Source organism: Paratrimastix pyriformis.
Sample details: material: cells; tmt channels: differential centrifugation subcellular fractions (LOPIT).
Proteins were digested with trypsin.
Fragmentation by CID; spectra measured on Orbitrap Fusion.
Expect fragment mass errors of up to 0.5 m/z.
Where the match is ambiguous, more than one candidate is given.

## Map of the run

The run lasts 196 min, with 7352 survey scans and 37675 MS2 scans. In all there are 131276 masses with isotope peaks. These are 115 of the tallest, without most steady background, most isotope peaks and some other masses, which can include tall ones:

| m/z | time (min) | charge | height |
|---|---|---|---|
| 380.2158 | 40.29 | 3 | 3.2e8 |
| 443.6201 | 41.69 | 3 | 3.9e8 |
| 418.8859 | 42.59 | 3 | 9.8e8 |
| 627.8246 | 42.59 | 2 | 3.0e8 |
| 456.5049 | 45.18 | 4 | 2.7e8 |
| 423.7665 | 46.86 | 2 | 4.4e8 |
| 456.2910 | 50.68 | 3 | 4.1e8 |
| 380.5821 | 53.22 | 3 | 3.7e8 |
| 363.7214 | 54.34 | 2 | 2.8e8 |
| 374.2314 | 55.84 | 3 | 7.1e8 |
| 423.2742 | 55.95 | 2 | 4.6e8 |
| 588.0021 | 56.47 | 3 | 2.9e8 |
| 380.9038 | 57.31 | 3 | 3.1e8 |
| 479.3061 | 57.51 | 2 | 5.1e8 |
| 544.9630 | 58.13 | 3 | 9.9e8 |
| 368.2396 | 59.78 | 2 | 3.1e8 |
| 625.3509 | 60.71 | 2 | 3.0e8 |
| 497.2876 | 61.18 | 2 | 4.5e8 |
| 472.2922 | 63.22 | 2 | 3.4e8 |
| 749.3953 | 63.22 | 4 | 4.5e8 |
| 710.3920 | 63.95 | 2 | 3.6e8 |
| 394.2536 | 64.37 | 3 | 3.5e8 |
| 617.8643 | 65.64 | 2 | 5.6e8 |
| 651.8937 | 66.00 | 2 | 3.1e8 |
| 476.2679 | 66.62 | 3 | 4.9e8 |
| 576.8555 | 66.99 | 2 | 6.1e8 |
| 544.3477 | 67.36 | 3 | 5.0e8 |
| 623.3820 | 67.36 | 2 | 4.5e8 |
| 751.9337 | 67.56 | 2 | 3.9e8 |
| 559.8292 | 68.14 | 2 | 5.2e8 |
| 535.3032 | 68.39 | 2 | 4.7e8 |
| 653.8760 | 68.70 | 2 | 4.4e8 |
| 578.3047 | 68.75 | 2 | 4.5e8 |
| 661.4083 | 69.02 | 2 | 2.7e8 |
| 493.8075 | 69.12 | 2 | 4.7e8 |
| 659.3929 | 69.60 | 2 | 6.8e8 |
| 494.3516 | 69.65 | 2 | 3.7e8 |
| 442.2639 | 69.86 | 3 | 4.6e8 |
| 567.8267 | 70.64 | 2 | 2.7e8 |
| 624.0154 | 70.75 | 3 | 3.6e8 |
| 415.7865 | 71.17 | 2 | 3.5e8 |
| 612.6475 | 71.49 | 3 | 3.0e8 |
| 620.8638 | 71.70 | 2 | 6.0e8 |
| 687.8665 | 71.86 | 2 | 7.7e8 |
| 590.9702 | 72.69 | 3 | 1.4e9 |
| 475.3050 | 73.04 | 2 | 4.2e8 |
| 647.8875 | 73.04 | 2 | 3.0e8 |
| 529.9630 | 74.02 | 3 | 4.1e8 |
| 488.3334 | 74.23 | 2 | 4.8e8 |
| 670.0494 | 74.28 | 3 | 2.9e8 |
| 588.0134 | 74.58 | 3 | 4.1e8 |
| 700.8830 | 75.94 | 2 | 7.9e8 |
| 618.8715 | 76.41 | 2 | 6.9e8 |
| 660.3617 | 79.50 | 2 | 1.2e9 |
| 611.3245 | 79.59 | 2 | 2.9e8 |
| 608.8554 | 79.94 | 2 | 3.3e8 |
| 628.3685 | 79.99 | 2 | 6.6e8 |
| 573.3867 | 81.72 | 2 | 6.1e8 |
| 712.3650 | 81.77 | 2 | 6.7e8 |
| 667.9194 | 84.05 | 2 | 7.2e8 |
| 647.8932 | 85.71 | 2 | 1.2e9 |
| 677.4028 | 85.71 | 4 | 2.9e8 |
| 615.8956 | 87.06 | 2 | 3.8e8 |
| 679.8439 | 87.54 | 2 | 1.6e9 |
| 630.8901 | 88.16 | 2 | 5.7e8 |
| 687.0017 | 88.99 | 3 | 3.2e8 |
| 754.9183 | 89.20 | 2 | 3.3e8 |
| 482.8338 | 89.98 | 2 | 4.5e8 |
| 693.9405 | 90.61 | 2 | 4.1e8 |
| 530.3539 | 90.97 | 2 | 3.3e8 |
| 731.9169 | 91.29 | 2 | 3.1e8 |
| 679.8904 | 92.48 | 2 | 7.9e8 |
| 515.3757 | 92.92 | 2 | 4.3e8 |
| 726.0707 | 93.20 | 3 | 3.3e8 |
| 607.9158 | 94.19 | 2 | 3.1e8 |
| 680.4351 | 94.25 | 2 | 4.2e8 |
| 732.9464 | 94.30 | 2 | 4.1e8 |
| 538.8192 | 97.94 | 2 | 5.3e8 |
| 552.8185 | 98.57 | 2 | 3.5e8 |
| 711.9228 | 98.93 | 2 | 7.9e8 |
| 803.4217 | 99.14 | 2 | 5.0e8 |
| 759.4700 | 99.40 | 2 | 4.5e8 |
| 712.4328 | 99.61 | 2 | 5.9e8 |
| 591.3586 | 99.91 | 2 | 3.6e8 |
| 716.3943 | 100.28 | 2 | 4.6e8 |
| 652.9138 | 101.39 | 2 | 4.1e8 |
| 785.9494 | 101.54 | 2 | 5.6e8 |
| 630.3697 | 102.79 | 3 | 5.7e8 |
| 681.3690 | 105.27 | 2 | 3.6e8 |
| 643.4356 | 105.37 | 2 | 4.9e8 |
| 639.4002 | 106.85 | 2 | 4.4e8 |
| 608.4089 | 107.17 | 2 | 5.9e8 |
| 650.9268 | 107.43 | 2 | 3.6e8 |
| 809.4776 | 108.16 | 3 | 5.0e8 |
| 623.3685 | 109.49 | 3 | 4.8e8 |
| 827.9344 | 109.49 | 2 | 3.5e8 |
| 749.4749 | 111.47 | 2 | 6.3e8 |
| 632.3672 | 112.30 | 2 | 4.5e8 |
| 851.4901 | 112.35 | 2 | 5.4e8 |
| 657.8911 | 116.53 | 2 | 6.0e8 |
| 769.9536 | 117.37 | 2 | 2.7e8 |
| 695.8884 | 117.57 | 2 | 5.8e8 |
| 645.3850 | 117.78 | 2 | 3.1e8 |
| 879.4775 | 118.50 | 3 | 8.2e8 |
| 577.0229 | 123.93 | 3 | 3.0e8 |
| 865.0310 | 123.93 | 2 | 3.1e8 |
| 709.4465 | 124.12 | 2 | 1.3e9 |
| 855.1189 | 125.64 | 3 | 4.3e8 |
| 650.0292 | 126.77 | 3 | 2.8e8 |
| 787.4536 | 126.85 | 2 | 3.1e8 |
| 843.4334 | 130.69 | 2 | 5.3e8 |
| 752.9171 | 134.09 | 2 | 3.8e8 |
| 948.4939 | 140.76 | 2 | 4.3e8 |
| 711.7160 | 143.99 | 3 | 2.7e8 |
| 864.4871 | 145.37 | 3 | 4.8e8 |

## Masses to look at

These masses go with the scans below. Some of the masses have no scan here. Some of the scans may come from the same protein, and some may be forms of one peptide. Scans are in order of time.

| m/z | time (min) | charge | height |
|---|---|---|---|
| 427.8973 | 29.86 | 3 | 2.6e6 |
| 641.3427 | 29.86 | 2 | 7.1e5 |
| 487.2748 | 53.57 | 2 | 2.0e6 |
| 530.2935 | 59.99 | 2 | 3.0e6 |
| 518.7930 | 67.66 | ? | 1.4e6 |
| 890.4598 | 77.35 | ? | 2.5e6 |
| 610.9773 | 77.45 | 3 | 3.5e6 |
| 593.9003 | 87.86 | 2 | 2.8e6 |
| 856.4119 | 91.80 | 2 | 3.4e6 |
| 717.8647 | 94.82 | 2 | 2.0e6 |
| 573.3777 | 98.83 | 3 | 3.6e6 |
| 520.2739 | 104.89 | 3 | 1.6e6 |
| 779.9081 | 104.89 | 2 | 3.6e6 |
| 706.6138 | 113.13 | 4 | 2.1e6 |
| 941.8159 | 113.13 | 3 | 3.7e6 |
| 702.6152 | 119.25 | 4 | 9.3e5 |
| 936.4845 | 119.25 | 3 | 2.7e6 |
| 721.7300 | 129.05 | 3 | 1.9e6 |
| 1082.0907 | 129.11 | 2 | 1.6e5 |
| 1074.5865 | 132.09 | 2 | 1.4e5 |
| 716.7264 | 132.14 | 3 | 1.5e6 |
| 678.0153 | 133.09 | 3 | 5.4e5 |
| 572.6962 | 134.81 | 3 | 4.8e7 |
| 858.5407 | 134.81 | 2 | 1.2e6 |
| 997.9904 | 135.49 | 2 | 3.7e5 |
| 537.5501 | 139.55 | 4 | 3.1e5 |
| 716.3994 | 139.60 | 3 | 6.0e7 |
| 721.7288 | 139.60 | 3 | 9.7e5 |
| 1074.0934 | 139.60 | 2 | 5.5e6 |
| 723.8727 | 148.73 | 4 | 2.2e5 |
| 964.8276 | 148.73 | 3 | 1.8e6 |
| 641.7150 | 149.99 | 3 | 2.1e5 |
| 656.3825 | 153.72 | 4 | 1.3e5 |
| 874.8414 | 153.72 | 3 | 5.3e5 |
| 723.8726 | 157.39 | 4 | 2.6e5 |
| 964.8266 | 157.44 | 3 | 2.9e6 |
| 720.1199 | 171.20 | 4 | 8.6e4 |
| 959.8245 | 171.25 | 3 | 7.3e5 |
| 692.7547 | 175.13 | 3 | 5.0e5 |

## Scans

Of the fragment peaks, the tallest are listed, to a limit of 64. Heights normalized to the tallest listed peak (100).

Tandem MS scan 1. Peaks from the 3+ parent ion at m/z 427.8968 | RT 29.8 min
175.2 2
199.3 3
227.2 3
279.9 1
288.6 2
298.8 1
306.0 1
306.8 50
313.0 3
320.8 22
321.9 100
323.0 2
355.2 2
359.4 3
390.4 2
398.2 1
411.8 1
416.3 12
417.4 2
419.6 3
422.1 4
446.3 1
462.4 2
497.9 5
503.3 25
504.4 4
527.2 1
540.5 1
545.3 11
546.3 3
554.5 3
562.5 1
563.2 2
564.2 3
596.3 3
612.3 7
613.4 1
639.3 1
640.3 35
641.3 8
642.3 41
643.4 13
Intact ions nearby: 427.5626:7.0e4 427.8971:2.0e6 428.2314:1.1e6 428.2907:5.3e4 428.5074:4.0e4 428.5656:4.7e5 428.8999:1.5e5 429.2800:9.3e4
Interpretation: [+229.1629]-ESGHPEQIR [99%]
Source protein: Aminoacyl-histidine dipeptidase (PAPYR_4967, A0ABQ8UIW2)
Assigned peaks: 175.2 -> y1+, 416.3 -> y3+, 545.3 -> y4+, 642.3 -> y5+, 321.9 -> y5++, 462.4 -> y8++, 359.4 -> b1+, 503.3 -> b3+, 640.3 -> b4+, 320.8 -> b4++, 497.9 -> b7++, 554.5 -> b8++, 417.4 -> y3+ iso1, 504.4 -> b3+ iso1, 546.3 -> y4+ iso1, 641.3 -> b4+ iso1, 643.4 -> y5+ iso1

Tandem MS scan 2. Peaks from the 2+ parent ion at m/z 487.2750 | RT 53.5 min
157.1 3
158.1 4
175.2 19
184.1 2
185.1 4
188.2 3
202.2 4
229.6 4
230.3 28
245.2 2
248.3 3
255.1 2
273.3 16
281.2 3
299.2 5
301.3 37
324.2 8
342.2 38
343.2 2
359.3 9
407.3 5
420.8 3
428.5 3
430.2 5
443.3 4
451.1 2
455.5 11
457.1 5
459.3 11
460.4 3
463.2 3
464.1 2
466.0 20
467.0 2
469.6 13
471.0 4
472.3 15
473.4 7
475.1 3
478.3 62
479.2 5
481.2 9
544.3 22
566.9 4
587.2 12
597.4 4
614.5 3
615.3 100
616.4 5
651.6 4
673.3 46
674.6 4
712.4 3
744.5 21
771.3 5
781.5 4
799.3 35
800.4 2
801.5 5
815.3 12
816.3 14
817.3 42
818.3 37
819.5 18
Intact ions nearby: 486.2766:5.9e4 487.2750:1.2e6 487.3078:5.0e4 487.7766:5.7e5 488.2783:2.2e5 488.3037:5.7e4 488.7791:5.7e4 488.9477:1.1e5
Interpretation: [+229.1629]-AWGAPSR [50%]
Source protein: DnaJ subfamily C member 7 (PAPYR_2266, A0ABQ8UT24), if the peptide is right
Assigned peaks: 175.2 -> y1+, 359.3 -> y3+, 430.2 -> y4+, 673.3 -> y6+, 301.3 -> b1+, 544.3 -> b3+, 615.3 -> b4+, 712.4 -> b5+, 799.3 -> b6+, 157.1 -> y1-H2O+, 158.1 -> y1-NH3+, 245.2 -> y2-NH3+, 342.2 -> y3-NH3+, 597.4 -> b4-H2O+, 781.5 -> b6-H2O+, 273.3 -> a1+, 459.3 -> a2+, 587.2 -> a4+, 478.3 -> precursor-H2O++, 616.4 -> b4+ iso1, 800.4 -> b6+ iso1

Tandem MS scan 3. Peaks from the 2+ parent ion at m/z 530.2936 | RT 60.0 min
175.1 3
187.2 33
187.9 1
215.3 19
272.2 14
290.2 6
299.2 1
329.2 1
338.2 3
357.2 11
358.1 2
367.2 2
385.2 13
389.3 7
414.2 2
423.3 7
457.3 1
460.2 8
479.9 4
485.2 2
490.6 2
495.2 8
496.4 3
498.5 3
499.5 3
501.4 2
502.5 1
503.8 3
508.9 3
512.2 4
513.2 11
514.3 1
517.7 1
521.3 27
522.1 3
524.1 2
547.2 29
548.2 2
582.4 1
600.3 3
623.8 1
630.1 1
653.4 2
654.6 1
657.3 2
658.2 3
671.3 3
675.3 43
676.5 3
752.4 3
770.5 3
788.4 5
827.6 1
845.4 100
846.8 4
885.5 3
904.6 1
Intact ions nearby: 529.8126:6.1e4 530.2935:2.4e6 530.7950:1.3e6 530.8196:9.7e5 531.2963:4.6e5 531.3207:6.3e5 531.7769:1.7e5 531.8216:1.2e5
Interpretation: TLGLQSAVDR [99%]
Source protein: Aminoacyl-histidine dipeptidase (PAPYR_4967, A0ABQ8UIW2)
Assigned peaks: 175.1 -> y1+, 290.2 -> y2+, 389.3 -> y3+, 460.2 -> y4+, 547.2 -> y5+, 675.3 -> y6+, 338.2 -> y6++, 788.4 -> y7+, 845.4 -> y8+, 423.3 -> y8++, 479.9 -> y9++, 215.3 -> b2+, 272.2 -> b3+, 385.2 -> b4+, 513.2 -> b5+, 600.3 -> b6+, 671.3 -> b7+, 885.5 -> b9+, 658.2 -> y6-NH3+, 367.2 -> b4-H2O+, 653.4 -> b7-H2O+, 752.4 -> b8-H2O+, 187.2 -> a2+, 357.2 -> a4+, 521.3 -> precursor-H2O++, 514.3 -> b5+ iso1, 548.2 -> y5+ iso1, 654.6 -> b7-H2O+ iso1, 676.5 -> y6+ iso1

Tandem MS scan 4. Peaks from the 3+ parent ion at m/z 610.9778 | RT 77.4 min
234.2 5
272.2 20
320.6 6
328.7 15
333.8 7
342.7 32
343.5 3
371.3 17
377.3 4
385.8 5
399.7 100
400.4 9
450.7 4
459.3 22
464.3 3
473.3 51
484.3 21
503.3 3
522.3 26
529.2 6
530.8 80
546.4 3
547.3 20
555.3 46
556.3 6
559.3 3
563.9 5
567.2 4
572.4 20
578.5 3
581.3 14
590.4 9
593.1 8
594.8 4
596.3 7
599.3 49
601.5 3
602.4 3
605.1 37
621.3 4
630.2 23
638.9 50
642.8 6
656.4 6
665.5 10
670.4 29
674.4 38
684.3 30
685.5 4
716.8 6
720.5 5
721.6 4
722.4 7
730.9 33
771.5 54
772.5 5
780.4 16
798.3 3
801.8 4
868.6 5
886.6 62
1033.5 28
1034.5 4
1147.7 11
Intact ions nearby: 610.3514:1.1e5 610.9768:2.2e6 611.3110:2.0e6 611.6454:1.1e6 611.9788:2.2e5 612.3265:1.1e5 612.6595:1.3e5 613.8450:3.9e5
Interpretation: [+229.1629]-ESTHNFDTDALVPR [99%]
Source protein: Aminoacyl-histidine dipeptidase (PAPYR_4967, A0ABQ8UIW2)
Assigned peaks: 272.2 -> y2+, 371.3 -> y3+, 484.3 -> y4+, 555.3 -> y5+, 670.4 -> y6+, 771.5 -> y7+, 886.6 -> y8+, 1033.5 -> y9+, 1147.7 -> y10+, 642.8 -> y11++, 547.3 -> b3+, 684.3 -> b4+, 342.7 -> b4++, 798.3 -> b5+, 399.7 -> b5++, 473.3 -> b6++, 530.8 -> b7++, 581.3 -> b8++, 638.9 -> b9++, 674.4 -> b10++, 730.9 -> b11++, 529.2 -> b3-H2O+, 572.4 -> b8-H2O++, 665.5 -> b10-H2O++, 656.4 -> a4+, 630.2 -> b9-H2O++ or b9-NH3++, 780.4 -> b12++ or b5-H2O+, 605.1 -> precursor-H2O+++, 556.3 -> y5+ iso1, 685.5 -> b4+ iso1, 772.5 -> y7+ iso1, 1034.5 -> y9+ iso1

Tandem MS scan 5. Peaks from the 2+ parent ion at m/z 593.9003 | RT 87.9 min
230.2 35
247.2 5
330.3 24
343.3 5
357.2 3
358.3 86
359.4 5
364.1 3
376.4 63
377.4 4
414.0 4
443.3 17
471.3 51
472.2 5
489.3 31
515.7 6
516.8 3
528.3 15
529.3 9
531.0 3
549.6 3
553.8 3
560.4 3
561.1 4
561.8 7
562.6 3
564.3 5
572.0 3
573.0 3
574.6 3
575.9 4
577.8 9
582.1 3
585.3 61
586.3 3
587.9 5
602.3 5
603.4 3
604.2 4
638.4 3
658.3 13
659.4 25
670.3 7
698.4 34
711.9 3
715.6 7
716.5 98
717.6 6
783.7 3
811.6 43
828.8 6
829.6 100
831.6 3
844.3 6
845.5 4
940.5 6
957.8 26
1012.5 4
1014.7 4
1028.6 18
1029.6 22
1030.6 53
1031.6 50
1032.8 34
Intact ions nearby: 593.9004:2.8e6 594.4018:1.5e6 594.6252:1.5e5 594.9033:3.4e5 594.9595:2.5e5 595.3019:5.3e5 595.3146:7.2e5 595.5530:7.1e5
Interpretation: [+229.1629]-QIGGLIK[+229.1629] [99%]
Source protein: DnaJ subfamily C member 7 (PAPYR_2266, A0ABQ8UT24)
Assigned peaks: 376.4 -> y1+, 489.3 -> y2+, 602.3 -> y3+, 659.4 -> y4+, 716.5 -> y5+, 829.6 -> y6+, 471.3 -> b2+, 528.3 -> b3+, 698.4 -> b5+, 811.6 -> b6+, 330.3 -> a1+, 443.3 -> a2+, 358.3 -> b1+ or y1-H2O+, 377.4 -> y1+ iso1, 472.2 -> b2+ iso1, 603.4 -> y3+ iso1, 717.6 -> y5+ iso1

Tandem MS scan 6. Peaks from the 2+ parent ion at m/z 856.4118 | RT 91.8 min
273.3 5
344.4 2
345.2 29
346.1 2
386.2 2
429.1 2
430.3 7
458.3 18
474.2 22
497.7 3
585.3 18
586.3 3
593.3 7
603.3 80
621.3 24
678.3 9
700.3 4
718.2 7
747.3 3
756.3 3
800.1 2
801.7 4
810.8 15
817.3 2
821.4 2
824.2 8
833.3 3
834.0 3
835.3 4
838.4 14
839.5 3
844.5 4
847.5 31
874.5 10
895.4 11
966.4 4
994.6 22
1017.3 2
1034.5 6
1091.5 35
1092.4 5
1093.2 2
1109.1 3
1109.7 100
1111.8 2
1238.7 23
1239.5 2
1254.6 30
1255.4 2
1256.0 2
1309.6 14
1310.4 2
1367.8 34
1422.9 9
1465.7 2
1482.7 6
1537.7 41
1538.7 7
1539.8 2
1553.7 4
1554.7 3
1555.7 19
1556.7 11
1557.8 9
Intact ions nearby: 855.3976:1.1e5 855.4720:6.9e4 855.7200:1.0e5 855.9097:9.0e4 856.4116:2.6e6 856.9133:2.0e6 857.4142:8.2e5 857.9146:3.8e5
Interpretation: [+229.1629]-DLYGC[+57.0215]GVDEAIDR [99%]
Source protein: DnaJ subfamily C member 7 (PAPYR_2266, A0ABQ8UT24)
Assigned peaks: 474.2 -> y4+, 603.3 -> y5+, 718.2 -> y6+, 817.3 -> y7+, 874.5 -> y8+, 1034.5 -> y9+, 1091.5 -> y10+, 1254.6 -> y11+, 1367.8 -> y12+, 345.2 -> b1+, 458.3 -> b2+, 621.3 -> b3+, 678.3 -> b4+, 838.4 -> b5+, 895.4 -> b6+, 994.6 -> b7+, 1109.7 -> b8+, 1238.7 -> b9+, 1309.6 -> b10+, 1422.9 -> b11+, 1537.7 -> b12+, 273.3 -> y2-NH3+, 386.2 -> y3-NH3+, 585.3 -> y5-H2O+, 700.3 -> y6-H2O+, 430.3 -> a2+, 593.3 -> a3+, 966.4 -> a7+, 847.5 -> precursor-H2O++, 839.5 -> b5+ iso1, 1092.4 -> y10+ iso1, 1239.5 -> b9+ iso1, 1538.7 -> b12+ iso1

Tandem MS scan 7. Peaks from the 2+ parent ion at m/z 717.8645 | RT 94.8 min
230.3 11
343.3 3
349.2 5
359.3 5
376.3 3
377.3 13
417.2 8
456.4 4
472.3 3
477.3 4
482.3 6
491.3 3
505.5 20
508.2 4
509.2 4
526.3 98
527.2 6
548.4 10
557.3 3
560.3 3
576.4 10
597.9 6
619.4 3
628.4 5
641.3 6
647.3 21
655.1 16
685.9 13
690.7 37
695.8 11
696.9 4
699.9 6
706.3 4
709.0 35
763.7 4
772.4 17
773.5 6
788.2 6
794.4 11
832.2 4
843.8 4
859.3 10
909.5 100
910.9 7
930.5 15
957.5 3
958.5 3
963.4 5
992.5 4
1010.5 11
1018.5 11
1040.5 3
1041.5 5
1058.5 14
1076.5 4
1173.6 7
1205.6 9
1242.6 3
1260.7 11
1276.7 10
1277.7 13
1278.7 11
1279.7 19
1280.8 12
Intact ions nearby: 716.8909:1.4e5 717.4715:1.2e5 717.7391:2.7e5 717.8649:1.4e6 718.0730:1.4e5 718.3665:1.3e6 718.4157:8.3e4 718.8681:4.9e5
Interpretation: [+229.1629]-FQAAFDTYSR [99%]
Source protein: DnaJ subfamily C member 7 (PAPYR_2266, A0ABQ8UT24)
Assigned peaks: 526.3 -> y4+, 641.3 -> y5+, 859.3 -> y7+, 930.5 -> y8+, 1058.5 -> y9+, 377.3 -> b1+, 505.5 -> b2+, 576.4 -> b3+, 647.3 -> b4+, 794.4 -> b5+, 909.5 -> b6+, 1010.5 -> b7+, 1173.6 -> b8+, 1260.7 -> b9+, 508.2 -> y4-H2O+, 1040.5 -> y9-H2O+, 1041.5 -> y9-NH3+, 992.5 -> b7-H2O+, 1242.6 -> b9-H2O+, 349.2 -> a1+, 477.3 -> a2+, 548.4 -> a3+, 619.4 -> a4+, 709.0 -> precursor-H2O++, 527.2 -> y4+ iso1

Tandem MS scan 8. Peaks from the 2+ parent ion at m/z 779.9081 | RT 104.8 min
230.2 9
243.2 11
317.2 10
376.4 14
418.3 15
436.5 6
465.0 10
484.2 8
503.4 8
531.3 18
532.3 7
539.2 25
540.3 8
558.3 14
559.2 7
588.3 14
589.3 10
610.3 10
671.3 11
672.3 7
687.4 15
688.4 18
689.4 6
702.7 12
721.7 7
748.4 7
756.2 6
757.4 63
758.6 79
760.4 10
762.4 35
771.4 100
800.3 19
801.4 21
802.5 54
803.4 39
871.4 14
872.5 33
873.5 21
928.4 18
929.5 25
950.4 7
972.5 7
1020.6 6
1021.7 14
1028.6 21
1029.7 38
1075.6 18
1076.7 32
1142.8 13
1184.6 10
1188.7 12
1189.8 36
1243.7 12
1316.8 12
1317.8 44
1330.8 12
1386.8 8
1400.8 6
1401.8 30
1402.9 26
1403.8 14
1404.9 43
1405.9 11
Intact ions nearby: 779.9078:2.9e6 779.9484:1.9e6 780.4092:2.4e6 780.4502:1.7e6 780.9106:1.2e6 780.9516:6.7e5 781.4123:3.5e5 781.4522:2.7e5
Interpretation: [+229.1629]-GAAEIEAGFLQSH [95%]
Source protein: Aminoacyl-histidine dipeptidase (PAPYR_4967, A0ABQ8UIW2)
Assigned peaks: 243.2 -> y2+, 484.2 -> y4+, 688.4 -> y6+, 558.3 -> b4+, 671.3 -> b5+, 800.3 -> b6+, 871.4 -> b7+, 928.4 -> b8+, 1075.6 -> b9+, 1188.7 -> b10+, 1316.8 -> b11+, 1184.6 -> y11-NH3+, 559.2 -> b4+ iso1, 689.4 -> y6+ iso1

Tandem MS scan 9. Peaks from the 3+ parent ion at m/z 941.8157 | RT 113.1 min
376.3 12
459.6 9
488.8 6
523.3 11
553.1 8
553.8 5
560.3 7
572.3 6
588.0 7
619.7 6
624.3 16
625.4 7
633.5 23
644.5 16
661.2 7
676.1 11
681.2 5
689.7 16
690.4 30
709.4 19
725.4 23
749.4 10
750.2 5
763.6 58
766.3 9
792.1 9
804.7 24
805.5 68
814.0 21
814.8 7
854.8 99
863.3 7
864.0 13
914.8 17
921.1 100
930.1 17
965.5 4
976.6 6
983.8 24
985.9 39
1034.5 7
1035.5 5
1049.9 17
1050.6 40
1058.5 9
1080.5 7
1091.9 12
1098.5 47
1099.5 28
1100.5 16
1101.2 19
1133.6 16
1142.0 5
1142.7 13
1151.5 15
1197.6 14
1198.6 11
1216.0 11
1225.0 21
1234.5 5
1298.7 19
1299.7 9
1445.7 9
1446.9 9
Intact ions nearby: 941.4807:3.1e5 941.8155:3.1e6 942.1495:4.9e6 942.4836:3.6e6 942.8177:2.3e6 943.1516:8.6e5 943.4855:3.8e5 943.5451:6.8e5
Interpretation: [+229.1629]-TIQHGPIEC[+57.0215]LFTVDEETTM[+15.9949]K[+229.1629] [99%]
Source protein: Aminoacyl-histidine dipeptidase (PAPYR_4967, A0ABQ8UIW2)
Assigned peaks: 376.3 -> y1+, 523.3 -> y2+, 624.3 -> y3+, 725.4 -> y4+, 1098.5 -> y7+, 1197.6 -> y8+, 1298.7 -> y9+, 1445.7 -> y10+, 572.3 -> b3+, 709.4 -> b4+, 976.6 -> b7+, 488.8 -> b7++, 553.8 -> b8++, 633.5 -> b9++, 690.4 -> b10++, 763.6 -> b11++, 814.0 -> b12++, 921.1 -> b14++, 985.9 -> b15++, 1151.5 -> b18++, 1225.0 -> b19++, 965.5 -> y6-H2O+, 1080.5 -> y7-H2O+, 749.4 -> b5-NH3+, 854.8 -> b13-H2O++, 1142.0 -> b18-H2O++, 625.4 -> y3+ iso1, 750.2 -> b5-NH3+ iso1, 1099.5 -> y7+ iso1, 1198.6 -> y8+ iso1, 1299.7 -> y9+ iso1, 1446.9 -> y10+ iso1

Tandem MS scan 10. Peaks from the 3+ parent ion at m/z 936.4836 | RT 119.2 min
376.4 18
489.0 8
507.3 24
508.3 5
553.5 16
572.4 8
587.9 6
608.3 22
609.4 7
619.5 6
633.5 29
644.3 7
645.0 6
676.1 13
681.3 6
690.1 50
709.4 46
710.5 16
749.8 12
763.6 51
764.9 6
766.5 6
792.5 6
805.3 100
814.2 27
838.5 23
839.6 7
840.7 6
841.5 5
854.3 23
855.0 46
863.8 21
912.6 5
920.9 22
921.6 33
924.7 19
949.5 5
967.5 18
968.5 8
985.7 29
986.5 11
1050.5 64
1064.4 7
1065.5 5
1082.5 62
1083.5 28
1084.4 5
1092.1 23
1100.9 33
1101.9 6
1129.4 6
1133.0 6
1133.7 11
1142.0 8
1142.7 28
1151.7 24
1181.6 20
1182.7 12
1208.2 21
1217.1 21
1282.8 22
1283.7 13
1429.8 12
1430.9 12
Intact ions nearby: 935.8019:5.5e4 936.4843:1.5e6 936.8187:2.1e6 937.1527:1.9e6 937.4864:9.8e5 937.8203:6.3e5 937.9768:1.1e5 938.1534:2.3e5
Against scan 9, this peptide measures about 16.00 Da lighter. Shared peaks include scan 9's b8++, b9++, b10++, b11++, b12++, b14++, b15++ and y1+. Shifted by that mass: that scan's y2+ to 507.3, y3+ to 608.3, y7+ to 1082.5, y8+ to 1181.6, y9+ to 1282.8.
Interpretation: [+229.1629]-TIQHGPIEC[+57.0215]LFTVDEETTMK[+229.1629] [99%]
Source protein: Aminoacyl-histidine dipeptidase (PAPYR_4967, A0ABQ8UIW2)
Assigned peaks: 376.4 -> y1+, 507.3 -> y2+, 608.3 -> y3+, 838.5 -> y5+, 967.5 -> y6+, 1082.5 -> y7+, 1181.6 -> y8+, 1282.8 -> y9+, 1429.8 -> y10+, 572.4 -> b3+, 766.5 -> b5+, 489.0 -> b7++, 553.5 -> b8++, 633.5 -> b9++, 690.1 -> b10++, 763.6 -> b11++, 814.2 -> b12++, 863.8 -> b13++, 920.9 -> b14++, 985.7 -> b15++, 1100.9 -> b17++, 949.5 -> y6-H2O+, 1142.0 -> b18-H2O++, 709.4 -> y4+ or b4+, 1050.5 -> y16++ or b16++, 508.3 -> y2+ iso1, 609.4 -> y3+ iso1, 839.6 -> y5+ iso1, 968.5 -> y6+ iso1, 1083.5 -> y7+ iso1, 1283.7 -> y9+ iso1, 1430.9 -> y10+ iso1

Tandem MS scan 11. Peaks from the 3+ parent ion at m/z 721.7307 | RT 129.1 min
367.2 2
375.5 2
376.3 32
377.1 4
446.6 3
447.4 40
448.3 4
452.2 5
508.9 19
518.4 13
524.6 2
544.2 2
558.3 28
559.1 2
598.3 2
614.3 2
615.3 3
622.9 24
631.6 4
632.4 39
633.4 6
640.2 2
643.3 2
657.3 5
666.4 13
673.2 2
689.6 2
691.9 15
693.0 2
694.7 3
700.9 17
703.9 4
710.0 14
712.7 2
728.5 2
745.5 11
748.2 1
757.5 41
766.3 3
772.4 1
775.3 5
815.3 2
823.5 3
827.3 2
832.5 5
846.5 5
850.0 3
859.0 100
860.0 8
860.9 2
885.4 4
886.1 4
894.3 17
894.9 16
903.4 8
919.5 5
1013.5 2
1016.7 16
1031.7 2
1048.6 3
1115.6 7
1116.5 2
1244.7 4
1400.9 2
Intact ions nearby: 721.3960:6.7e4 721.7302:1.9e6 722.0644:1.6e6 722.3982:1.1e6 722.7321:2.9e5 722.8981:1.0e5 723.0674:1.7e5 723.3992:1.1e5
Interpretation: [+229.1629]-M[+15.9949]SPDVAGLVESSINAAK[+229.1629] [99%]
Source protein: Aminoacyl-histidine dipeptidase (PAPYR_4967, A0ABQ8UIW2)
Assigned peaks: 376.3 -> y1+, 447.4 -> y2+, 518.4 -> y3+, 632.4 -> y4+, 745.5 -> y5+, 832.5 -> y6+, 919.5 -> y7+, 1048.6 -> y8+, 775.3 -> b5+, 846.5 -> b6+, 903.4 -> b7+, 1016.7 -> b8+, 508.9 -> b8++, 1115.6 -> b9+, 558.3 -> b9++, 1244.7 -> b10+, 622.9 -> b10++, 666.4 -> b11++, 710.0 -> b12++, 823.5 -> b14++, 859.0 -> b15++, 894.9 -> b16++, 615.3 -> y4-NH3+, 728.5 -> y5-NH3+, 657.3 -> b11-H2O++, 700.9 -> b12-H2O++, 757.5 -> b13-H2O++, 448.3 -> y2+ iso1, 633.4 -> y4+ iso1, 1116.5 -> b9+ iso1

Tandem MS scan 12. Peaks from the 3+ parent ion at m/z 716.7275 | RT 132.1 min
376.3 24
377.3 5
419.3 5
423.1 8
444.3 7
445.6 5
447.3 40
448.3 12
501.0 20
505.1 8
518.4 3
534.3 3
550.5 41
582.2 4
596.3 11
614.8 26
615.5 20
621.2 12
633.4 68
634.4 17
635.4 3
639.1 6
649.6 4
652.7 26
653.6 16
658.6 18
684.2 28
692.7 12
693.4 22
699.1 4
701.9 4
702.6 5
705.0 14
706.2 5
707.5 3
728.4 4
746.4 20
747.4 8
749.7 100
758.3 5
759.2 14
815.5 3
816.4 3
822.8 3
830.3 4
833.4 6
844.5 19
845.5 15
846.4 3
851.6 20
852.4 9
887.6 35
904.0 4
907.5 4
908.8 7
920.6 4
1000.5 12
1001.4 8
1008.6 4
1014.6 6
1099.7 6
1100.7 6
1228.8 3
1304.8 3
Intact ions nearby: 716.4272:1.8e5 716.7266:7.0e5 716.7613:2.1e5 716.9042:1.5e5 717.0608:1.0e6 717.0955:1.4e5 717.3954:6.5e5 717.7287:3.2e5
Against scan 11, the neutral mass is about 15.01 Da lighter. Recurring here: that scan's y1+, y2+ and y3+. Shifted by that mass, divided by the ion's charge: scan 11's b8++ to 501.0, b9++ to 550.5, b11++ to 658.6, b15++ to 851.6.
Interpretation: [+229.1629]-MSPDVAGLVESSIN[+0.9840]AAK[+229.1629] [98%]
Source protein: Aminoacyl-histidine dipeptidase (PAPYR_4967, A0ABQ8UIW2)
Assigned peaks: 376.3 -> y1+, 447.3 -> y2+, 518.4 -> y3+, 633.4 -> y4+, 746.4 -> y5+, 833.4 -> y6+, 920.6 -> y7+, 830.3 -> b6+, 1000.5 -> b8+, 501.0 -> b8++, 1099.7 -> b9+, 550.5 -> b9++, 614.8 -> b10++, 658.6 -> b11++, 701.9 -> b12++, 851.6 -> b15++, 728.4 -> y5-H2O+, 815.5 -> y6-H2O+, 749.7 -> b13-H2O++, 377.3 -> y1+ iso1, 634.4 -> y4+ iso1, 747.4 -> y5+ iso1, 1001.4 -> b8+ iso1

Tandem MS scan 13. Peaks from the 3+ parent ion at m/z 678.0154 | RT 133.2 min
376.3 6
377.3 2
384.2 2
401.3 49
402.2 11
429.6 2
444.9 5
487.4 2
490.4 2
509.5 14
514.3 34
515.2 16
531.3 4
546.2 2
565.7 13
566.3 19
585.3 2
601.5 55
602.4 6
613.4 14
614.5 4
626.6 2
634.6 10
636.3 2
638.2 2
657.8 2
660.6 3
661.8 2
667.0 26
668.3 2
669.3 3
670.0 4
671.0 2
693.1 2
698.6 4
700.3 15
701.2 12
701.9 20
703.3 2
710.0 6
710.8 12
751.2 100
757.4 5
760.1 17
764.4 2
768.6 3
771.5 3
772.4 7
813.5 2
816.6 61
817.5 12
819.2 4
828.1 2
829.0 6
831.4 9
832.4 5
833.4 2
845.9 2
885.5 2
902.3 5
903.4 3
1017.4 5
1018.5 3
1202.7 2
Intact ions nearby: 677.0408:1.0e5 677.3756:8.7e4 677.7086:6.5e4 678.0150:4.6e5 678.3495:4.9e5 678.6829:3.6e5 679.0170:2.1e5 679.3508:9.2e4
Interpretation: [+229.1629]-TAEPEMELAMSVLPER [99%]
Source protein: Aminoacyl-histidine dipeptidase (PAPYR_4967, A0ABQ8UIW2)
Assigned peaks: 401.3 -> y3+, 514.3 -> y4+, 613.4 -> y5+, 700.3 -> y6+, 831.4 -> y7+, 902.3 -> y8+, 638.2 -> y11++, 751.2 -> y13++, 531.3 -> b3+, 757.4 -> b5+, 1017.4 -> b7+, 509.5 -> b7++, 565.7 -> b8++, 601.5 -> b9++, 667.0 -> b10++, 710.8 -> b11++, 760.1 -> b12++, 816.6 -> b13++, 657.8 -> b10-H2O++, 515.2 -> y4+ iso1, 614.5 -> y5+ iso1, 832.4 -> y7+ iso1, 903.4 -> y8+ iso1, 1018.5 -> b7+ iso1

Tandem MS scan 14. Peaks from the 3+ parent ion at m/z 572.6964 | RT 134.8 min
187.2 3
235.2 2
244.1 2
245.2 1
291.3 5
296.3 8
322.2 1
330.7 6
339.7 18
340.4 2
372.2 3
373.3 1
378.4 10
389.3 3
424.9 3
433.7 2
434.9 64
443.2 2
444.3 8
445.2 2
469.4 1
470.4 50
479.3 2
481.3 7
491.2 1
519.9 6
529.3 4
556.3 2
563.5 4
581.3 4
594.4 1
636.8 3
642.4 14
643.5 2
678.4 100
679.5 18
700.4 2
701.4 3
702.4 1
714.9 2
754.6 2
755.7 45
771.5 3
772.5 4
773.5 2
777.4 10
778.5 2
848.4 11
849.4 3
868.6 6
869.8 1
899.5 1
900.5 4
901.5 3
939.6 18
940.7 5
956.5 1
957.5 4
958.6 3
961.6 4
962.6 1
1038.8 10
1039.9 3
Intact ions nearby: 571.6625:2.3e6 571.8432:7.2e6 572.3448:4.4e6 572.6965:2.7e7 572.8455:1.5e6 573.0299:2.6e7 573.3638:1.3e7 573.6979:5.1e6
Interpretation: [+229.1629]-ALDLILAVPHGVLR [99%]
Source protein: Aminoacyl-histidine dipeptidase (PAPYR_4967, A0ABQ8UIW2)
Assigned peaks: 444.3 -> y4+, 581.3 -> y5+, 291.3 -> y5++, 678.4 -> y6+, 339.7 -> y6++, 777.4 -> y7+, 389.3 -> y7++, 848.4 -> y8+, 424.9 -> y8++, 961.6 -> y9+, 481.3 -> y9++, 642.4 -> b4+, 378.4 -> b5++, 868.6 -> b6+, 939.6 -> b7+, 470.4 -> b7++, 1038.8 -> b8+, 519.9 -> b8++, 636.8 -> b10++, 771.5 -> b13++, 434.9 -> b6++ or y12+++, 445.2 -> y4+ iso1, 643.5 -> b4+ iso1, 679.5 -> y6+ iso1, 778.5 -> y7+ iso1, 849.4 -> y8+ iso1, 940.7 -> b7+ iso1, 962.6 -> y9+ iso1, 1039.9 -> b8+ iso1

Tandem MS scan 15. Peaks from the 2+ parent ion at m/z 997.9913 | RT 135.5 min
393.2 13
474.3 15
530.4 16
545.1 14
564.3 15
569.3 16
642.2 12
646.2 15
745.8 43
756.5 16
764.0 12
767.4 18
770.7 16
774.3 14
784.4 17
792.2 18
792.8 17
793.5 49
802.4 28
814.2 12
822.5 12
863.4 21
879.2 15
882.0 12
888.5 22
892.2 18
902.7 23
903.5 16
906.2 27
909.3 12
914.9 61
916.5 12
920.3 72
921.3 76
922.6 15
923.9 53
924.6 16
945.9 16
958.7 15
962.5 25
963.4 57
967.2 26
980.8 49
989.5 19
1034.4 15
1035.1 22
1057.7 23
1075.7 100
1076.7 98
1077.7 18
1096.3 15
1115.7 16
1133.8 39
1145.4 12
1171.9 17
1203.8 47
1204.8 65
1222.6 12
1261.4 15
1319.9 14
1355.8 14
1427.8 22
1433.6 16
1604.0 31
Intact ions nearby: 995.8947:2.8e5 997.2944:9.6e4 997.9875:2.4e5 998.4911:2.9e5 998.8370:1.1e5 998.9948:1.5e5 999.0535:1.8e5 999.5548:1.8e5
Interpretation: [+229.1629]-LMATNTTLGADNGIGDAM [90%]
Source protein: Aminoacyl-histidine dipeptidase (PAPYR_4967, A0ABQ8UIW2)
Assigned peaks: 393.2 -> y4+, 792.2 -> y8+, 863.4 -> y9+, 920.3 -> y10+, 474.3 -> b2+, 646.2 -> b4+, 962.5 -> b7+, 1075.7 -> b8+, 1203.8 -> b10+, 774.3 -> y8-H2O+, 1433.6 -> y15-NH3+, 1057.7 -> b8-H2O+, 1115.7 -> b9-NH3+, 545.1 -> b3+ or y6-H2O+

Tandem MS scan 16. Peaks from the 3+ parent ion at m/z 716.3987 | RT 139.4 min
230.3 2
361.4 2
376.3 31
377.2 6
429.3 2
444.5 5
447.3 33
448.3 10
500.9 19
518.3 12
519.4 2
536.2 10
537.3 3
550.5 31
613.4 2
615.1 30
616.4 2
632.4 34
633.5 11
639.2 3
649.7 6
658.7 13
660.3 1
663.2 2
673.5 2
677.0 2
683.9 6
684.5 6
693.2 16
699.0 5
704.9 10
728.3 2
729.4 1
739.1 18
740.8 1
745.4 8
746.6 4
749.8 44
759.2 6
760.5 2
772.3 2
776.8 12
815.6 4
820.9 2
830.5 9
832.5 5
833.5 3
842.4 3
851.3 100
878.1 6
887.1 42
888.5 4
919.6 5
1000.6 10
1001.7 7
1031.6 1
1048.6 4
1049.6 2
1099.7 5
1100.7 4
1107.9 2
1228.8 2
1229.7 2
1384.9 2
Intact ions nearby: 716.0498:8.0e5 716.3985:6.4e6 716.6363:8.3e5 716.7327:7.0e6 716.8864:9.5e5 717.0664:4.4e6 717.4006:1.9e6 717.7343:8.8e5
Against scan 12, the neutral mass is about 0.99 Da lighter. The peaks in common include scan 12's b9+, b9++, b10++, b11++, b15++, y1+, y2+ and y3+.
Interpretation: [+229.1629]-MSPDVAGLVESSINAAK[+229.1629] [99%]
Source protein: Aminoacyl-histidine dipeptidase (PAPYR_4967, A0ABQ8UIW2)
Assigned peaks: 376.3 -> y1+, 447.3 -> y2+, 518.3 -> y3+, 632.4 -> y4+, 745.4 -> y5+, 832.5 -> y6+, 919.6 -> y7+, 1048.6 -> y8+, 660.3 -> b4+, 830.5 -> b6+, 1000.6 -> b8+, 500.9 -> b8++, 1099.7 -> b9+, 550.5 -> b9++, 615.1 -> b10++, 658.7 -> b11++, 851.3 -> b15++, 693.2 -> b12-H2O++, 749.8 -> b13-H2O++, 377.2 -> y1+ iso1, 519.4 -> y3+ iso1, 633.5 -> y4+ iso1, 746.6 -> y5+ iso1, 833.5 -> y6+ iso1, 1001.7 -> b8+ iso1, 1049.6 -> y8+ iso1, 1100.7 -> b9+ iso1

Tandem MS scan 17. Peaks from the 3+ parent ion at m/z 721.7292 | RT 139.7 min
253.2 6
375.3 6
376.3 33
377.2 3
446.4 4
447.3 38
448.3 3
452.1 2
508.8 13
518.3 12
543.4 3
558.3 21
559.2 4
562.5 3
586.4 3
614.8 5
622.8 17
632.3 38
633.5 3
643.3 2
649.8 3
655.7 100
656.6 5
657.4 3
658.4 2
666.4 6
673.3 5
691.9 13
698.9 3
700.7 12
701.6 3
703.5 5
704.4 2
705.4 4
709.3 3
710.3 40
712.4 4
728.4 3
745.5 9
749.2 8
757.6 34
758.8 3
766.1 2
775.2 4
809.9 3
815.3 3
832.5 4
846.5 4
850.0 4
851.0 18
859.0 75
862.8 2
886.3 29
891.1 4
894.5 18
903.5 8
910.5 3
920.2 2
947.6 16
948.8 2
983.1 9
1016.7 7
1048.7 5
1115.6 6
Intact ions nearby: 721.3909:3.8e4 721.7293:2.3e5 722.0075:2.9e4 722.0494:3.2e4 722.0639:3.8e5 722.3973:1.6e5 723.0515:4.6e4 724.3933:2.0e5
Same precursor as scan 11, but 11 min later. Shared peaks include scan 11's b15++, y1+, y2+, y3+, y4+, y5+, y6+ and y8+.
Interpretation: [+229.1629]-M[+15.9949]SPDVAGLVESSINAAK[+229.1629] [99%]
Source protein: Aminoacyl-histidine dipeptidase (PAPYR_4967, A0ABQ8UIW2)
Assigned peaks: 376.3 -> y1+, 447.3 -> y2+, 518.3 -> y3+, 632.3 -> y4+, 745.5 -> y5+, 832.5 -> y6+, 1048.7 -> y8+, 851.0 -> y15++, 846.5 -> b6+, 903.5 -> b7+, 1016.7 -> b8+, 508.8 -> b8++, 1115.6 -> b9+, 558.3 -> b9++, 622.8 -> b10++, 666.4 -> b11++, 710.3 -> b12++, 859.0 -> b15++, 543.4 -> b3-H2O+, 757.6 -> b13-H2O++, 448.3 -> y2+ iso1, 633.5 -> y4+ iso1

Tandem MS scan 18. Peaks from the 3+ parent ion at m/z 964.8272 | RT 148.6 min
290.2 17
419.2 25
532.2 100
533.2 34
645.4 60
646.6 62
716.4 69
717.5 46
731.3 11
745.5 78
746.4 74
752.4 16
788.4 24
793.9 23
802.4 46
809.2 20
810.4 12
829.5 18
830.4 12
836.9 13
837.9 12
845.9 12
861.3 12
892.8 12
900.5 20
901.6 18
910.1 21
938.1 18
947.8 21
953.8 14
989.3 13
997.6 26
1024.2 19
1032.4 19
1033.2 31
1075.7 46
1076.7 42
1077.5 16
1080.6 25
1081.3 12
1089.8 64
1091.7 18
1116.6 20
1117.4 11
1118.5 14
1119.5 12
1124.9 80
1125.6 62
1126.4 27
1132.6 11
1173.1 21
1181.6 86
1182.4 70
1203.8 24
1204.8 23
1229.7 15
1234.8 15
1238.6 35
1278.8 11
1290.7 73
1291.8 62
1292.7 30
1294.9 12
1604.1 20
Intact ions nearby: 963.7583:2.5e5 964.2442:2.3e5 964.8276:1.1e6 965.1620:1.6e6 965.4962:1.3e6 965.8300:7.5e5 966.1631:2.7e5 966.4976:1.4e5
Interpretation: [+229.1629]-LMATNTTLGADNGIGDAM[+15.9949]ALAILEDR [99%]
Source protein: Aminoacyl-histidine dipeptidase (PAPYR_4967, A0ABQ8UIW2)
Assigned peaks: 290.2 -> y2+, 419.2 -> y3+, 532.2 -> y4+, 645.4 -> y5+, 716.4 -> y6+, 829.5 -> y7+, 900.5 -> y8+, 1118.5 -> y10+, 1290.7 -> y12+, 731.3 -> y14++, 788.4 -> y15++, 845.9 -> y16++, 1075.7 -> b8+, 1132.6 -> b9+, 745.5 -> b13++, 802.4 -> b14++, 1032.4 -> b19++, 1124.9 -> b21++, 533.2 -> y4+ iso1, 830.4 -> y7+ iso1, 1119.5 -> y10+ iso1, 1291.8 -> y12+ iso1

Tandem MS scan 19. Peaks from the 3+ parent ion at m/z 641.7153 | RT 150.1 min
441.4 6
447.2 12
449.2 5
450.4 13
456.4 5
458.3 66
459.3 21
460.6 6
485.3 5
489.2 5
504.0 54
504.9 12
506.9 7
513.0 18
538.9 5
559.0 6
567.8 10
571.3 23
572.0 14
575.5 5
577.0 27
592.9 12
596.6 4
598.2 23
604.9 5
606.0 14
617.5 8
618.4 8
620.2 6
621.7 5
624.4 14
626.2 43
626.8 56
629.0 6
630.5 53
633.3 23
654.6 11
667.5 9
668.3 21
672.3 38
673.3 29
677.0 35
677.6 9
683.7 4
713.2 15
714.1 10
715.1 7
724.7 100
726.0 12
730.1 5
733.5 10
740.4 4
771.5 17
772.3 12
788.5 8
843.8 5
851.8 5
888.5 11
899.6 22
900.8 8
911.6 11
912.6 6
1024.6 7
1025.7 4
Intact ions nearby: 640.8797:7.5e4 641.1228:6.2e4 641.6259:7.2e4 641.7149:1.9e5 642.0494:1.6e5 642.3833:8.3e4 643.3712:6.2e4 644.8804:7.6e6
Interpretation: [+229.1629]-AAIIDPTLQVTLPWR [99%]
Source protein: DnaJ subfamily C member 7 (PAPYR_2266, A0ABQ8UT24)
Assigned peaks: 458.3 -> y3+, 571.3 -> y4+, 672.3 -> y5+, 771.5 -> y6+, 899.6 -> y7+, 450.4 -> y7++, 506.9 -> y8++, 606.0 -> y10++, 485.3 -> b3+, 598.2 -> b4+, 713.2 -> b5+, 911.6 -> b7+, 456.4 -> b7++, 1024.6 -> b8+, 513.0 -> b8++, 577.0 -> b9++, 626.8 -> b10++, 677.0 -> b11++, 733.5 -> b12++, 504.0 -> b8-H2O++, 724.7 -> b12-H2O++, 459.3 -> y3+ iso1, 912.6 -> b7+ iso1, 1025.7 -> b8+ iso1

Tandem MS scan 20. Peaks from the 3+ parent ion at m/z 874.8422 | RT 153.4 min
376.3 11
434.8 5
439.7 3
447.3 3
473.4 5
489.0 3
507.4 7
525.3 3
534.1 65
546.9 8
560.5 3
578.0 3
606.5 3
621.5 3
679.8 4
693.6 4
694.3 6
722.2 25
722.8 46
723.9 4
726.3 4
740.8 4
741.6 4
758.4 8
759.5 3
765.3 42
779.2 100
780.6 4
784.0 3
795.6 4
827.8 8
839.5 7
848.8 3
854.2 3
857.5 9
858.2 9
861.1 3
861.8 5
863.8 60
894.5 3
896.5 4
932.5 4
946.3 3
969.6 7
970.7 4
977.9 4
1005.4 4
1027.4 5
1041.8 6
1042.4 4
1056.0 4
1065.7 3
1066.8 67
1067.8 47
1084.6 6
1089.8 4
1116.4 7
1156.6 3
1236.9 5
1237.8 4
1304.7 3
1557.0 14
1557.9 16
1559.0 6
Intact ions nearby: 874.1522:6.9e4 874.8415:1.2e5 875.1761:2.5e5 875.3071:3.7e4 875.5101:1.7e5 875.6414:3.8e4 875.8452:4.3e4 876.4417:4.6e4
Interpretation: [+229.1629]-VADIIHVDFFGIPPNPTLAK[+229.1629] [99%]
Source protein: DnaJ subfamily C member 7 (PAPYR_2266, A0ABQ8UT24)
Assigned peaks: 376.3 -> y1+, 560.5 -> y3+, 758.4 -> y5+, 969.6 -> y7+, 1066.8 -> y8+, 534.1 -> y8++, 1236.9 -> y10+, 546.9 -> b8++, 722.8 -> b11++, 1557.0 -> b12+, 779.2 -> b12++, 827.8 -> b13++, 759.5 -> y5+ iso1, 970.7 -> y7+ iso1, 1067.8 -> y8+ iso1, 1237.8 -> y10+ iso1, 1557.9 -> b12+ iso1

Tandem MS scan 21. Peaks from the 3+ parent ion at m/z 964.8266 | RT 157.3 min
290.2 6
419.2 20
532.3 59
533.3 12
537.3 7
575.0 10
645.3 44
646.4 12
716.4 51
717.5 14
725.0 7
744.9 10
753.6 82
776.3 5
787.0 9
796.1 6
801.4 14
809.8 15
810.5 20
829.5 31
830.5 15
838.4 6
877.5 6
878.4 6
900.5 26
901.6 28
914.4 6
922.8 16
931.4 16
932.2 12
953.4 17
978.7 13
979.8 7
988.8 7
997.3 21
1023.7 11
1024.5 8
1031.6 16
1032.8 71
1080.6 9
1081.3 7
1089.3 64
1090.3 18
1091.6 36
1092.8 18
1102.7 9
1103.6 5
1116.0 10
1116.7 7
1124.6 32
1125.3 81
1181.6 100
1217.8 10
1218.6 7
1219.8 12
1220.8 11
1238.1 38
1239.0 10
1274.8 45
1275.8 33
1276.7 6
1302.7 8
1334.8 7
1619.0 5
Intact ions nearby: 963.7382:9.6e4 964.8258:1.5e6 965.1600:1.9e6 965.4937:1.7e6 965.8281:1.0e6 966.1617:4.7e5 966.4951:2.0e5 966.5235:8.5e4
Same precursor as scan 18, but 9 min later. A modification may sit on another residue here, which would move the fragments between the two sites. Recurring here: scan 18's b21++, y2+, y3+, y4+, y5+, y6+, y7+ and y8+.
Interpretation: [+229.1629]-LM[+15.9949]ATNTTLGADNGIGDAMALAILEDR [99%]
Source protein: Aminoacyl-histidine dipeptidase (PAPYR_4967, A0ABQ8UIW2)
Assigned peaks: 290.2 -> y2+, 419.2 -> y3+, 532.3 -> y4+, 645.3 -> y5+, 716.4 -> y6+, 829.5 -> y7+, 900.5 -> y8+, 1031.6 -> y9+, 1102.7 -> y10+, 1217.8 -> y11+, 1274.8 -> y12+, 901.6 -> y18++, 1116.0 -> y22++, 776.3 -> b5+, 877.5 -> b6+, 978.7 -> b7+, 1091.6 -> b8+, 575.0 -> b9++, 1219.8 -> b10+, 1334.8 -> b11+, 725.0 -> b12++, 753.6 -> b13++, 1619.0 -> b14+, 809.8 -> b14++, 838.4 -> b15++, 931.4 -> b17++, 997.3 -> b18++, 1032.8 -> b19++, 1089.3 -> b20++, 1124.6 -> b21++, 1023.7 -> b19-H2O++, 801.4 -> b14-H2O++ or b14-NH3++, 646.4 -> y5+ iso1, 717.5 -> y6+ iso1, 830.5 -> y7+ iso1, 979.8 -> b7+ iso1, 1092.8 -> b8+ iso1, 1103.6 -> y10+ iso1, 1218.6 -> y11+ iso1, 1220.8 -> b10+ iso1

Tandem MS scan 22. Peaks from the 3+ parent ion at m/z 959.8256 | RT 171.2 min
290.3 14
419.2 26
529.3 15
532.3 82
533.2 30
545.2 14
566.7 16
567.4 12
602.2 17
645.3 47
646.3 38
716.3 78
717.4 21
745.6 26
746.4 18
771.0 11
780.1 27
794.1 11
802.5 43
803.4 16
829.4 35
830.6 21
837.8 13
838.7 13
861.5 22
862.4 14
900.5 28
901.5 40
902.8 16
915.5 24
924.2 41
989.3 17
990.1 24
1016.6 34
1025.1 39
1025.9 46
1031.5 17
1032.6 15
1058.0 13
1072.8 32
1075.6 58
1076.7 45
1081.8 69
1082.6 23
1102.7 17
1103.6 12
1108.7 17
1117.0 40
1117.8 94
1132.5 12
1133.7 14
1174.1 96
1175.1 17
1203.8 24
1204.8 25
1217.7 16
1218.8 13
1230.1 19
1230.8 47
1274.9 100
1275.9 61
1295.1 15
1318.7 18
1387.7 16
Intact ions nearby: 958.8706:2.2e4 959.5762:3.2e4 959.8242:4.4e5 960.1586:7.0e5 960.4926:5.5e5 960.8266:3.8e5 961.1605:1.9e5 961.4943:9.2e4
Against scan 21, this peptide measures about 15.00 Da lighter. Shared peaks include that scan's y3+, y4+, y5+, y6+, y7+, y8+, y9+ and y10+. Shifted by that mass, divided by the ion's charge: that scan's b14++ to 802.5, b17++ to 924.2, b18++ to 989.3, b19++ to 1025.1, b20++ to 1081.8.
Interpretation: [+229.1629]-LMATNTTLGADN[+0.9840]GIGDAMALAILEDR [90%]
Source protein: Aminoacyl-histidine dipeptidase (PAPYR_4967, A0ABQ8UIW2)
Assigned peaks: 419.2 -> y3+, 532.3 -> y4+, 645.3 -> y5+, 716.3 -> y6+, 829.4 -> y7+, 900.5 -> y8+, 1031.5 -> y9+, 1102.7 -> y10+, 1387.7 -> y13+, 837.8 -> y16++, 545.2 -> b3+, 861.5 -> b6+, 1075.6 -> b8+, 1132.5 -> b9+, 1318.7 -> b11+, 802.5 -> b14++, 924.2 -> b17++, 989.3 -> b18++, 1025.1 -> b19++, 1081.8 -> b20++, 1174.1 -> b22++, 1230.1 -> b23++, 1295.1 -> b24++, 1072.8 -> b20-H2O++, 533.2 -> y4+ iso1, 717.4 -> y6+ iso1, 862.4 -> b6+ iso1, 1076.7 -> b8+ iso1, 1103.6 -> y10+ iso1

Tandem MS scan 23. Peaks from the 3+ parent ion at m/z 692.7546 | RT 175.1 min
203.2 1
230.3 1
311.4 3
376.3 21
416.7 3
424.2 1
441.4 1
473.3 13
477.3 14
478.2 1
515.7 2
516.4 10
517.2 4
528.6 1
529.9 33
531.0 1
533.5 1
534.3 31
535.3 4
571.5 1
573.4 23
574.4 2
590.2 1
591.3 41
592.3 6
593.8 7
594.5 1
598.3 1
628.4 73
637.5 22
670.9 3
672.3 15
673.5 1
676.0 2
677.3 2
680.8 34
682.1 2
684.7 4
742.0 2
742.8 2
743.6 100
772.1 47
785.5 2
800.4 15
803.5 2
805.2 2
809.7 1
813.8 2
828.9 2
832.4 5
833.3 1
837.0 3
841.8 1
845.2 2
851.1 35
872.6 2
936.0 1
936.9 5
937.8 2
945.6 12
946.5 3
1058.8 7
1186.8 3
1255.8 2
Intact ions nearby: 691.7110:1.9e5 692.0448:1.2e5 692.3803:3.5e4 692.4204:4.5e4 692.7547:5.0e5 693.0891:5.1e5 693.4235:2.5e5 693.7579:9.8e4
Interpretation: [+229.1629]-SVTPFALLQSLVGGTK[+229.1629] [99%]
Source protein: Aminoacyl-histidine dipeptidase (PAPYR_4967, A0ABQ8UIW2)
Assigned peaks: 376.3 -> y1+, 477.3 -> y2+, 534.3 -> y3+, 591.3 -> y4+, 803.5 -> y6+, 832.4 -> b6+, 945.6 -> b7+, 473.3 -> b7++, 1058.8 -> b8+, 529.9 -> b8++, 1186.8 -> b9+, 593.8 -> b9++, 637.5 -> b10++, 743.6 -> b12++, 772.1 -> b13++, 800.4 -> b14++, 851.1 -> b15++, 516.4 -> y3-H2O+, 573.4 -> y4-H2O+, 672.3 -> y5-H2O+, 785.5 -> y6-H2O+, 1255.8 -> b10-H2O+, 628.4 -> b10-H2O++, 478.2 -> y2+ iso1, 535.3 -> y3+ iso1, 592.3 -> y4+ iso1, 673.5 -> y5-H2O+ iso1, 833.3 -> b6+ iso1, 946.5 -> b7+ iso1

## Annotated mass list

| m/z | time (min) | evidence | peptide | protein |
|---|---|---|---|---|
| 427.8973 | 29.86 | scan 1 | [+229.1629]-ESGHPEQIR | Aminoacyl-histidine dipeptidase (A0ABQ8UIW2) |
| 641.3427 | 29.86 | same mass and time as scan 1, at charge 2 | [+229.1629]-ESGHPEQIR | Aminoacyl-histidine dipeptidase (A0ABQ8UIW2) |
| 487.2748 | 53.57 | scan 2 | [+229.1629]-AWGAPSR (uncertain) | DnaJ subfamily C member 7 (A0ABQ8UT24), if the peptide is right |
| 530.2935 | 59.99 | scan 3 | TLGLQSAVDR | Aminoacyl-histidine dipeptidase (A0ABQ8UIW2) |
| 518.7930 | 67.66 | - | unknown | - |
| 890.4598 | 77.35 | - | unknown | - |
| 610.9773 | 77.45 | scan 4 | [+229.1629]-ESTHNFDTDALVPR | Aminoacyl-histidine dipeptidase (A0ABQ8UIW2) |
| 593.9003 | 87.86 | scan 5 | [+229.1629]-QIGGLIK[+229.1629] | DnaJ subfamily C member 7 (A0ABQ8UT24) |
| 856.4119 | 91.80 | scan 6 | [+229.1629]-DLYGC[+57.0215]GVDEAIDR | DnaJ subfamily C member 7 (A0ABQ8UT24) |
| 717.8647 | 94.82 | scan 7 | [+229.1629]-FQAAFDTYSR | DnaJ subfamily C member 7 (A0ABQ8UT24) |
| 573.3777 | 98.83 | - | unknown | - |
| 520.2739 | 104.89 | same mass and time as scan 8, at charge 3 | [+229.1629]-GAAEIEAGFLQSH | Aminoacyl-histidine dipeptidase (A0ABQ8UIW2) |
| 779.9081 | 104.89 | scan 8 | [+229.1629]-GAAEIEAGFLQSH | Aminoacyl-histidine dipeptidase (A0ABQ8UIW2) |
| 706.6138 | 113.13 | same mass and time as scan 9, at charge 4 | [+229.1629]-TIQHGPIEC[+57.0215]LFTVDEETTM[+15.9949]K[+229.1629] | Aminoacyl-histidine dipeptidase (A0ABQ8UIW2) |
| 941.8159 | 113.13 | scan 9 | [+229.1629]-TIQHGPIEC[+57.0215]LFTVDEETTM[+15.9949]K[+229.1629] | Aminoacyl-histidine dipeptidase (A0ABQ8UIW2) |
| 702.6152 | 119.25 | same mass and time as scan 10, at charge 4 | [+229.1629]-TIQHGPIEC[+57.0215]LFTVDEETTMK[+229.1629] | Aminoacyl-histidine dipeptidase (A0ABQ8UIW2) |
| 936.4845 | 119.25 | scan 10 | [+229.1629]-TIQHGPIEC[+57.0215]LFTVDEETTMK[+229.1629] | Aminoacyl-histidine dipeptidase (A0ABQ8UIW2) |
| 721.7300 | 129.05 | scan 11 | [+229.1629]-M[+15.9949]SPDVAGLVESSINAAK[+229.1629] | Aminoacyl-histidine dipeptidase (A0ABQ8UIW2) |
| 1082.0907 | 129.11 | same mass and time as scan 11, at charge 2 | [+229.1629]-M[+15.9949]SPDVAGLVESSINAAK[+229.1629] | Aminoacyl-histidine dipeptidase (A0ABQ8UIW2) |
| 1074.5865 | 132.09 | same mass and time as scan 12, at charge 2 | [+229.1629]-MSPDVAGLVESSIN[+0.9840]AAK[+229.1629] | Aminoacyl-histidine dipeptidase (A0ABQ8UIW2) |
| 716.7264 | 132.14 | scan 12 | [+229.1629]-MSPDVAGLVESSIN[+0.9840]AAK[+229.1629] | Aminoacyl-histidine dipeptidase (A0ABQ8UIW2) |
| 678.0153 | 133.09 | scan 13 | [+229.1629]-TAEPEMELAMSVLPER | Aminoacyl-histidine dipeptidase (A0ABQ8UIW2) |
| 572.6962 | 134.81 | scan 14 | [+229.1629]-ALDLILAVPHGVLR | Aminoacyl-histidine dipeptidase (A0ABQ8UIW2) |
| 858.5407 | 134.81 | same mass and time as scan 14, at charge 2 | [+229.1629]-ALDLILAVPHGVLR | Aminoacyl-histidine dipeptidase (A0ABQ8UIW2) |
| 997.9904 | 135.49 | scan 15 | [+229.1629]-LMATNTTLGADNGIGDAM | Aminoacyl-histidine dipeptidase (A0ABQ8UIW2) |
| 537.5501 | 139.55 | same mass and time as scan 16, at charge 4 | [+229.1629]-MSPDVAGLVESSINAAK[+229.1629] | Aminoacyl-histidine dipeptidase (A0ABQ8UIW2) |
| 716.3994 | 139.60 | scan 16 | [+229.1629]-MSPDVAGLVESSINAAK[+229.1629] | Aminoacyl-histidine dipeptidase (A0ABQ8UIW2) |
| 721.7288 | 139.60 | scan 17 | [+229.1629]-M[+15.9949]SPDVAGLVESSINAAK[+229.1629] | Aminoacyl-histidine dipeptidase (A0ABQ8UIW2) |
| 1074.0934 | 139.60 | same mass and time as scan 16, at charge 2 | [+229.1629]-MSPDVAGLVESSINAAK[+229.1629] | Aminoacyl-histidine dipeptidase (A0ABQ8UIW2) |
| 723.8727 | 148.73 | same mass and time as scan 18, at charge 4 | [+229.1629]-LMATNTTLGADNGIGDAM[+15.9949]ALAILEDR | Aminoacyl-histidine dipeptidase (A0ABQ8UIW2) |
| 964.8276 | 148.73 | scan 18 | [+229.1629]-LMATNTTLGADNGIGDAM[+15.9949]ALAILEDR | Aminoacyl-histidine dipeptidase (A0ABQ8UIW2) |
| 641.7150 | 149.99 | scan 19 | [+229.1629]-AAIIDPTLQVTLPWR | DnaJ subfamily C member 7 (A0ABQ8UT24) |
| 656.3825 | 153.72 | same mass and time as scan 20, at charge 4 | [+229.1629]-VADIIHVDFFGIPPNPTLAK[+229.1629] | DnaJ subfamily C member 7 (A0ABQ8UT24) |
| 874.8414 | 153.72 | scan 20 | [+229.1629]-VADIIHVDFFGIPPNPTLAK[+229.1629] | DnaJ subfamily C member 7 (A0ABQ8UT24) |
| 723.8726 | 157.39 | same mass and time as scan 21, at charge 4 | [+229.1629]-LM[+15.9949]ATNTTLGADNGIGDAMALAILEDR | Aminoacyl-histidine dipeptidase (A0ABQ8UIW2) |
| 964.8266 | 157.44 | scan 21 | [+229.1629]-LM[+15.9949]ATNTTLGADNGIGDAMALAILEDR | Aminoacyl-histidine dipeptidase (A0ABQ8UIW2) |
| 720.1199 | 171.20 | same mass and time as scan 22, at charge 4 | [+229.1629]-LMATNTTLGADN[+0.9840]GIGDAMALAILEDR | Aminoacyl-histidine dipeptidase (A0ABQ8UIW2) |
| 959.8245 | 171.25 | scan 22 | [+229.1629]-LMATNTTLGADN[+0.9840]GIGDAMALAILEDR | Aminoacyl-histidine dipeptidase (A0ABQ8UIW2) |
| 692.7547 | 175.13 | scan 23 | [+229.1629]-SVTPFALLQSLVGGTK[+229.1629] | Aminoacyl-histidine dipeptidase (A0ABQ8UIW2) |

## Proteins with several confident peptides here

- Scans 1, 3, 4, 8, 9, 10, 11, 12, 13, 14, 15, 16, 17, 18, 21, 22 and 23: 11 peptides of Aminoacyl-histidine dipeptidase (PAPYR_4967, A0ABQ8UIW2). These scans cover residues 31-39, 48-57, 92-105, 113-171, 247-262, 301-316 and 329-359 of its 497 residues.
- Scans 5, 6, 7, 19 and 20: 5 peptides of DnaJ subfamily C member 7 (PAPYR_2266, A0ABQ8UT24). These scans cover residues 278-287, 1346-1352, 1383-1402, 1498-1512 and 1641-1653 of its 1709 residues. Scan 2 may belong here too.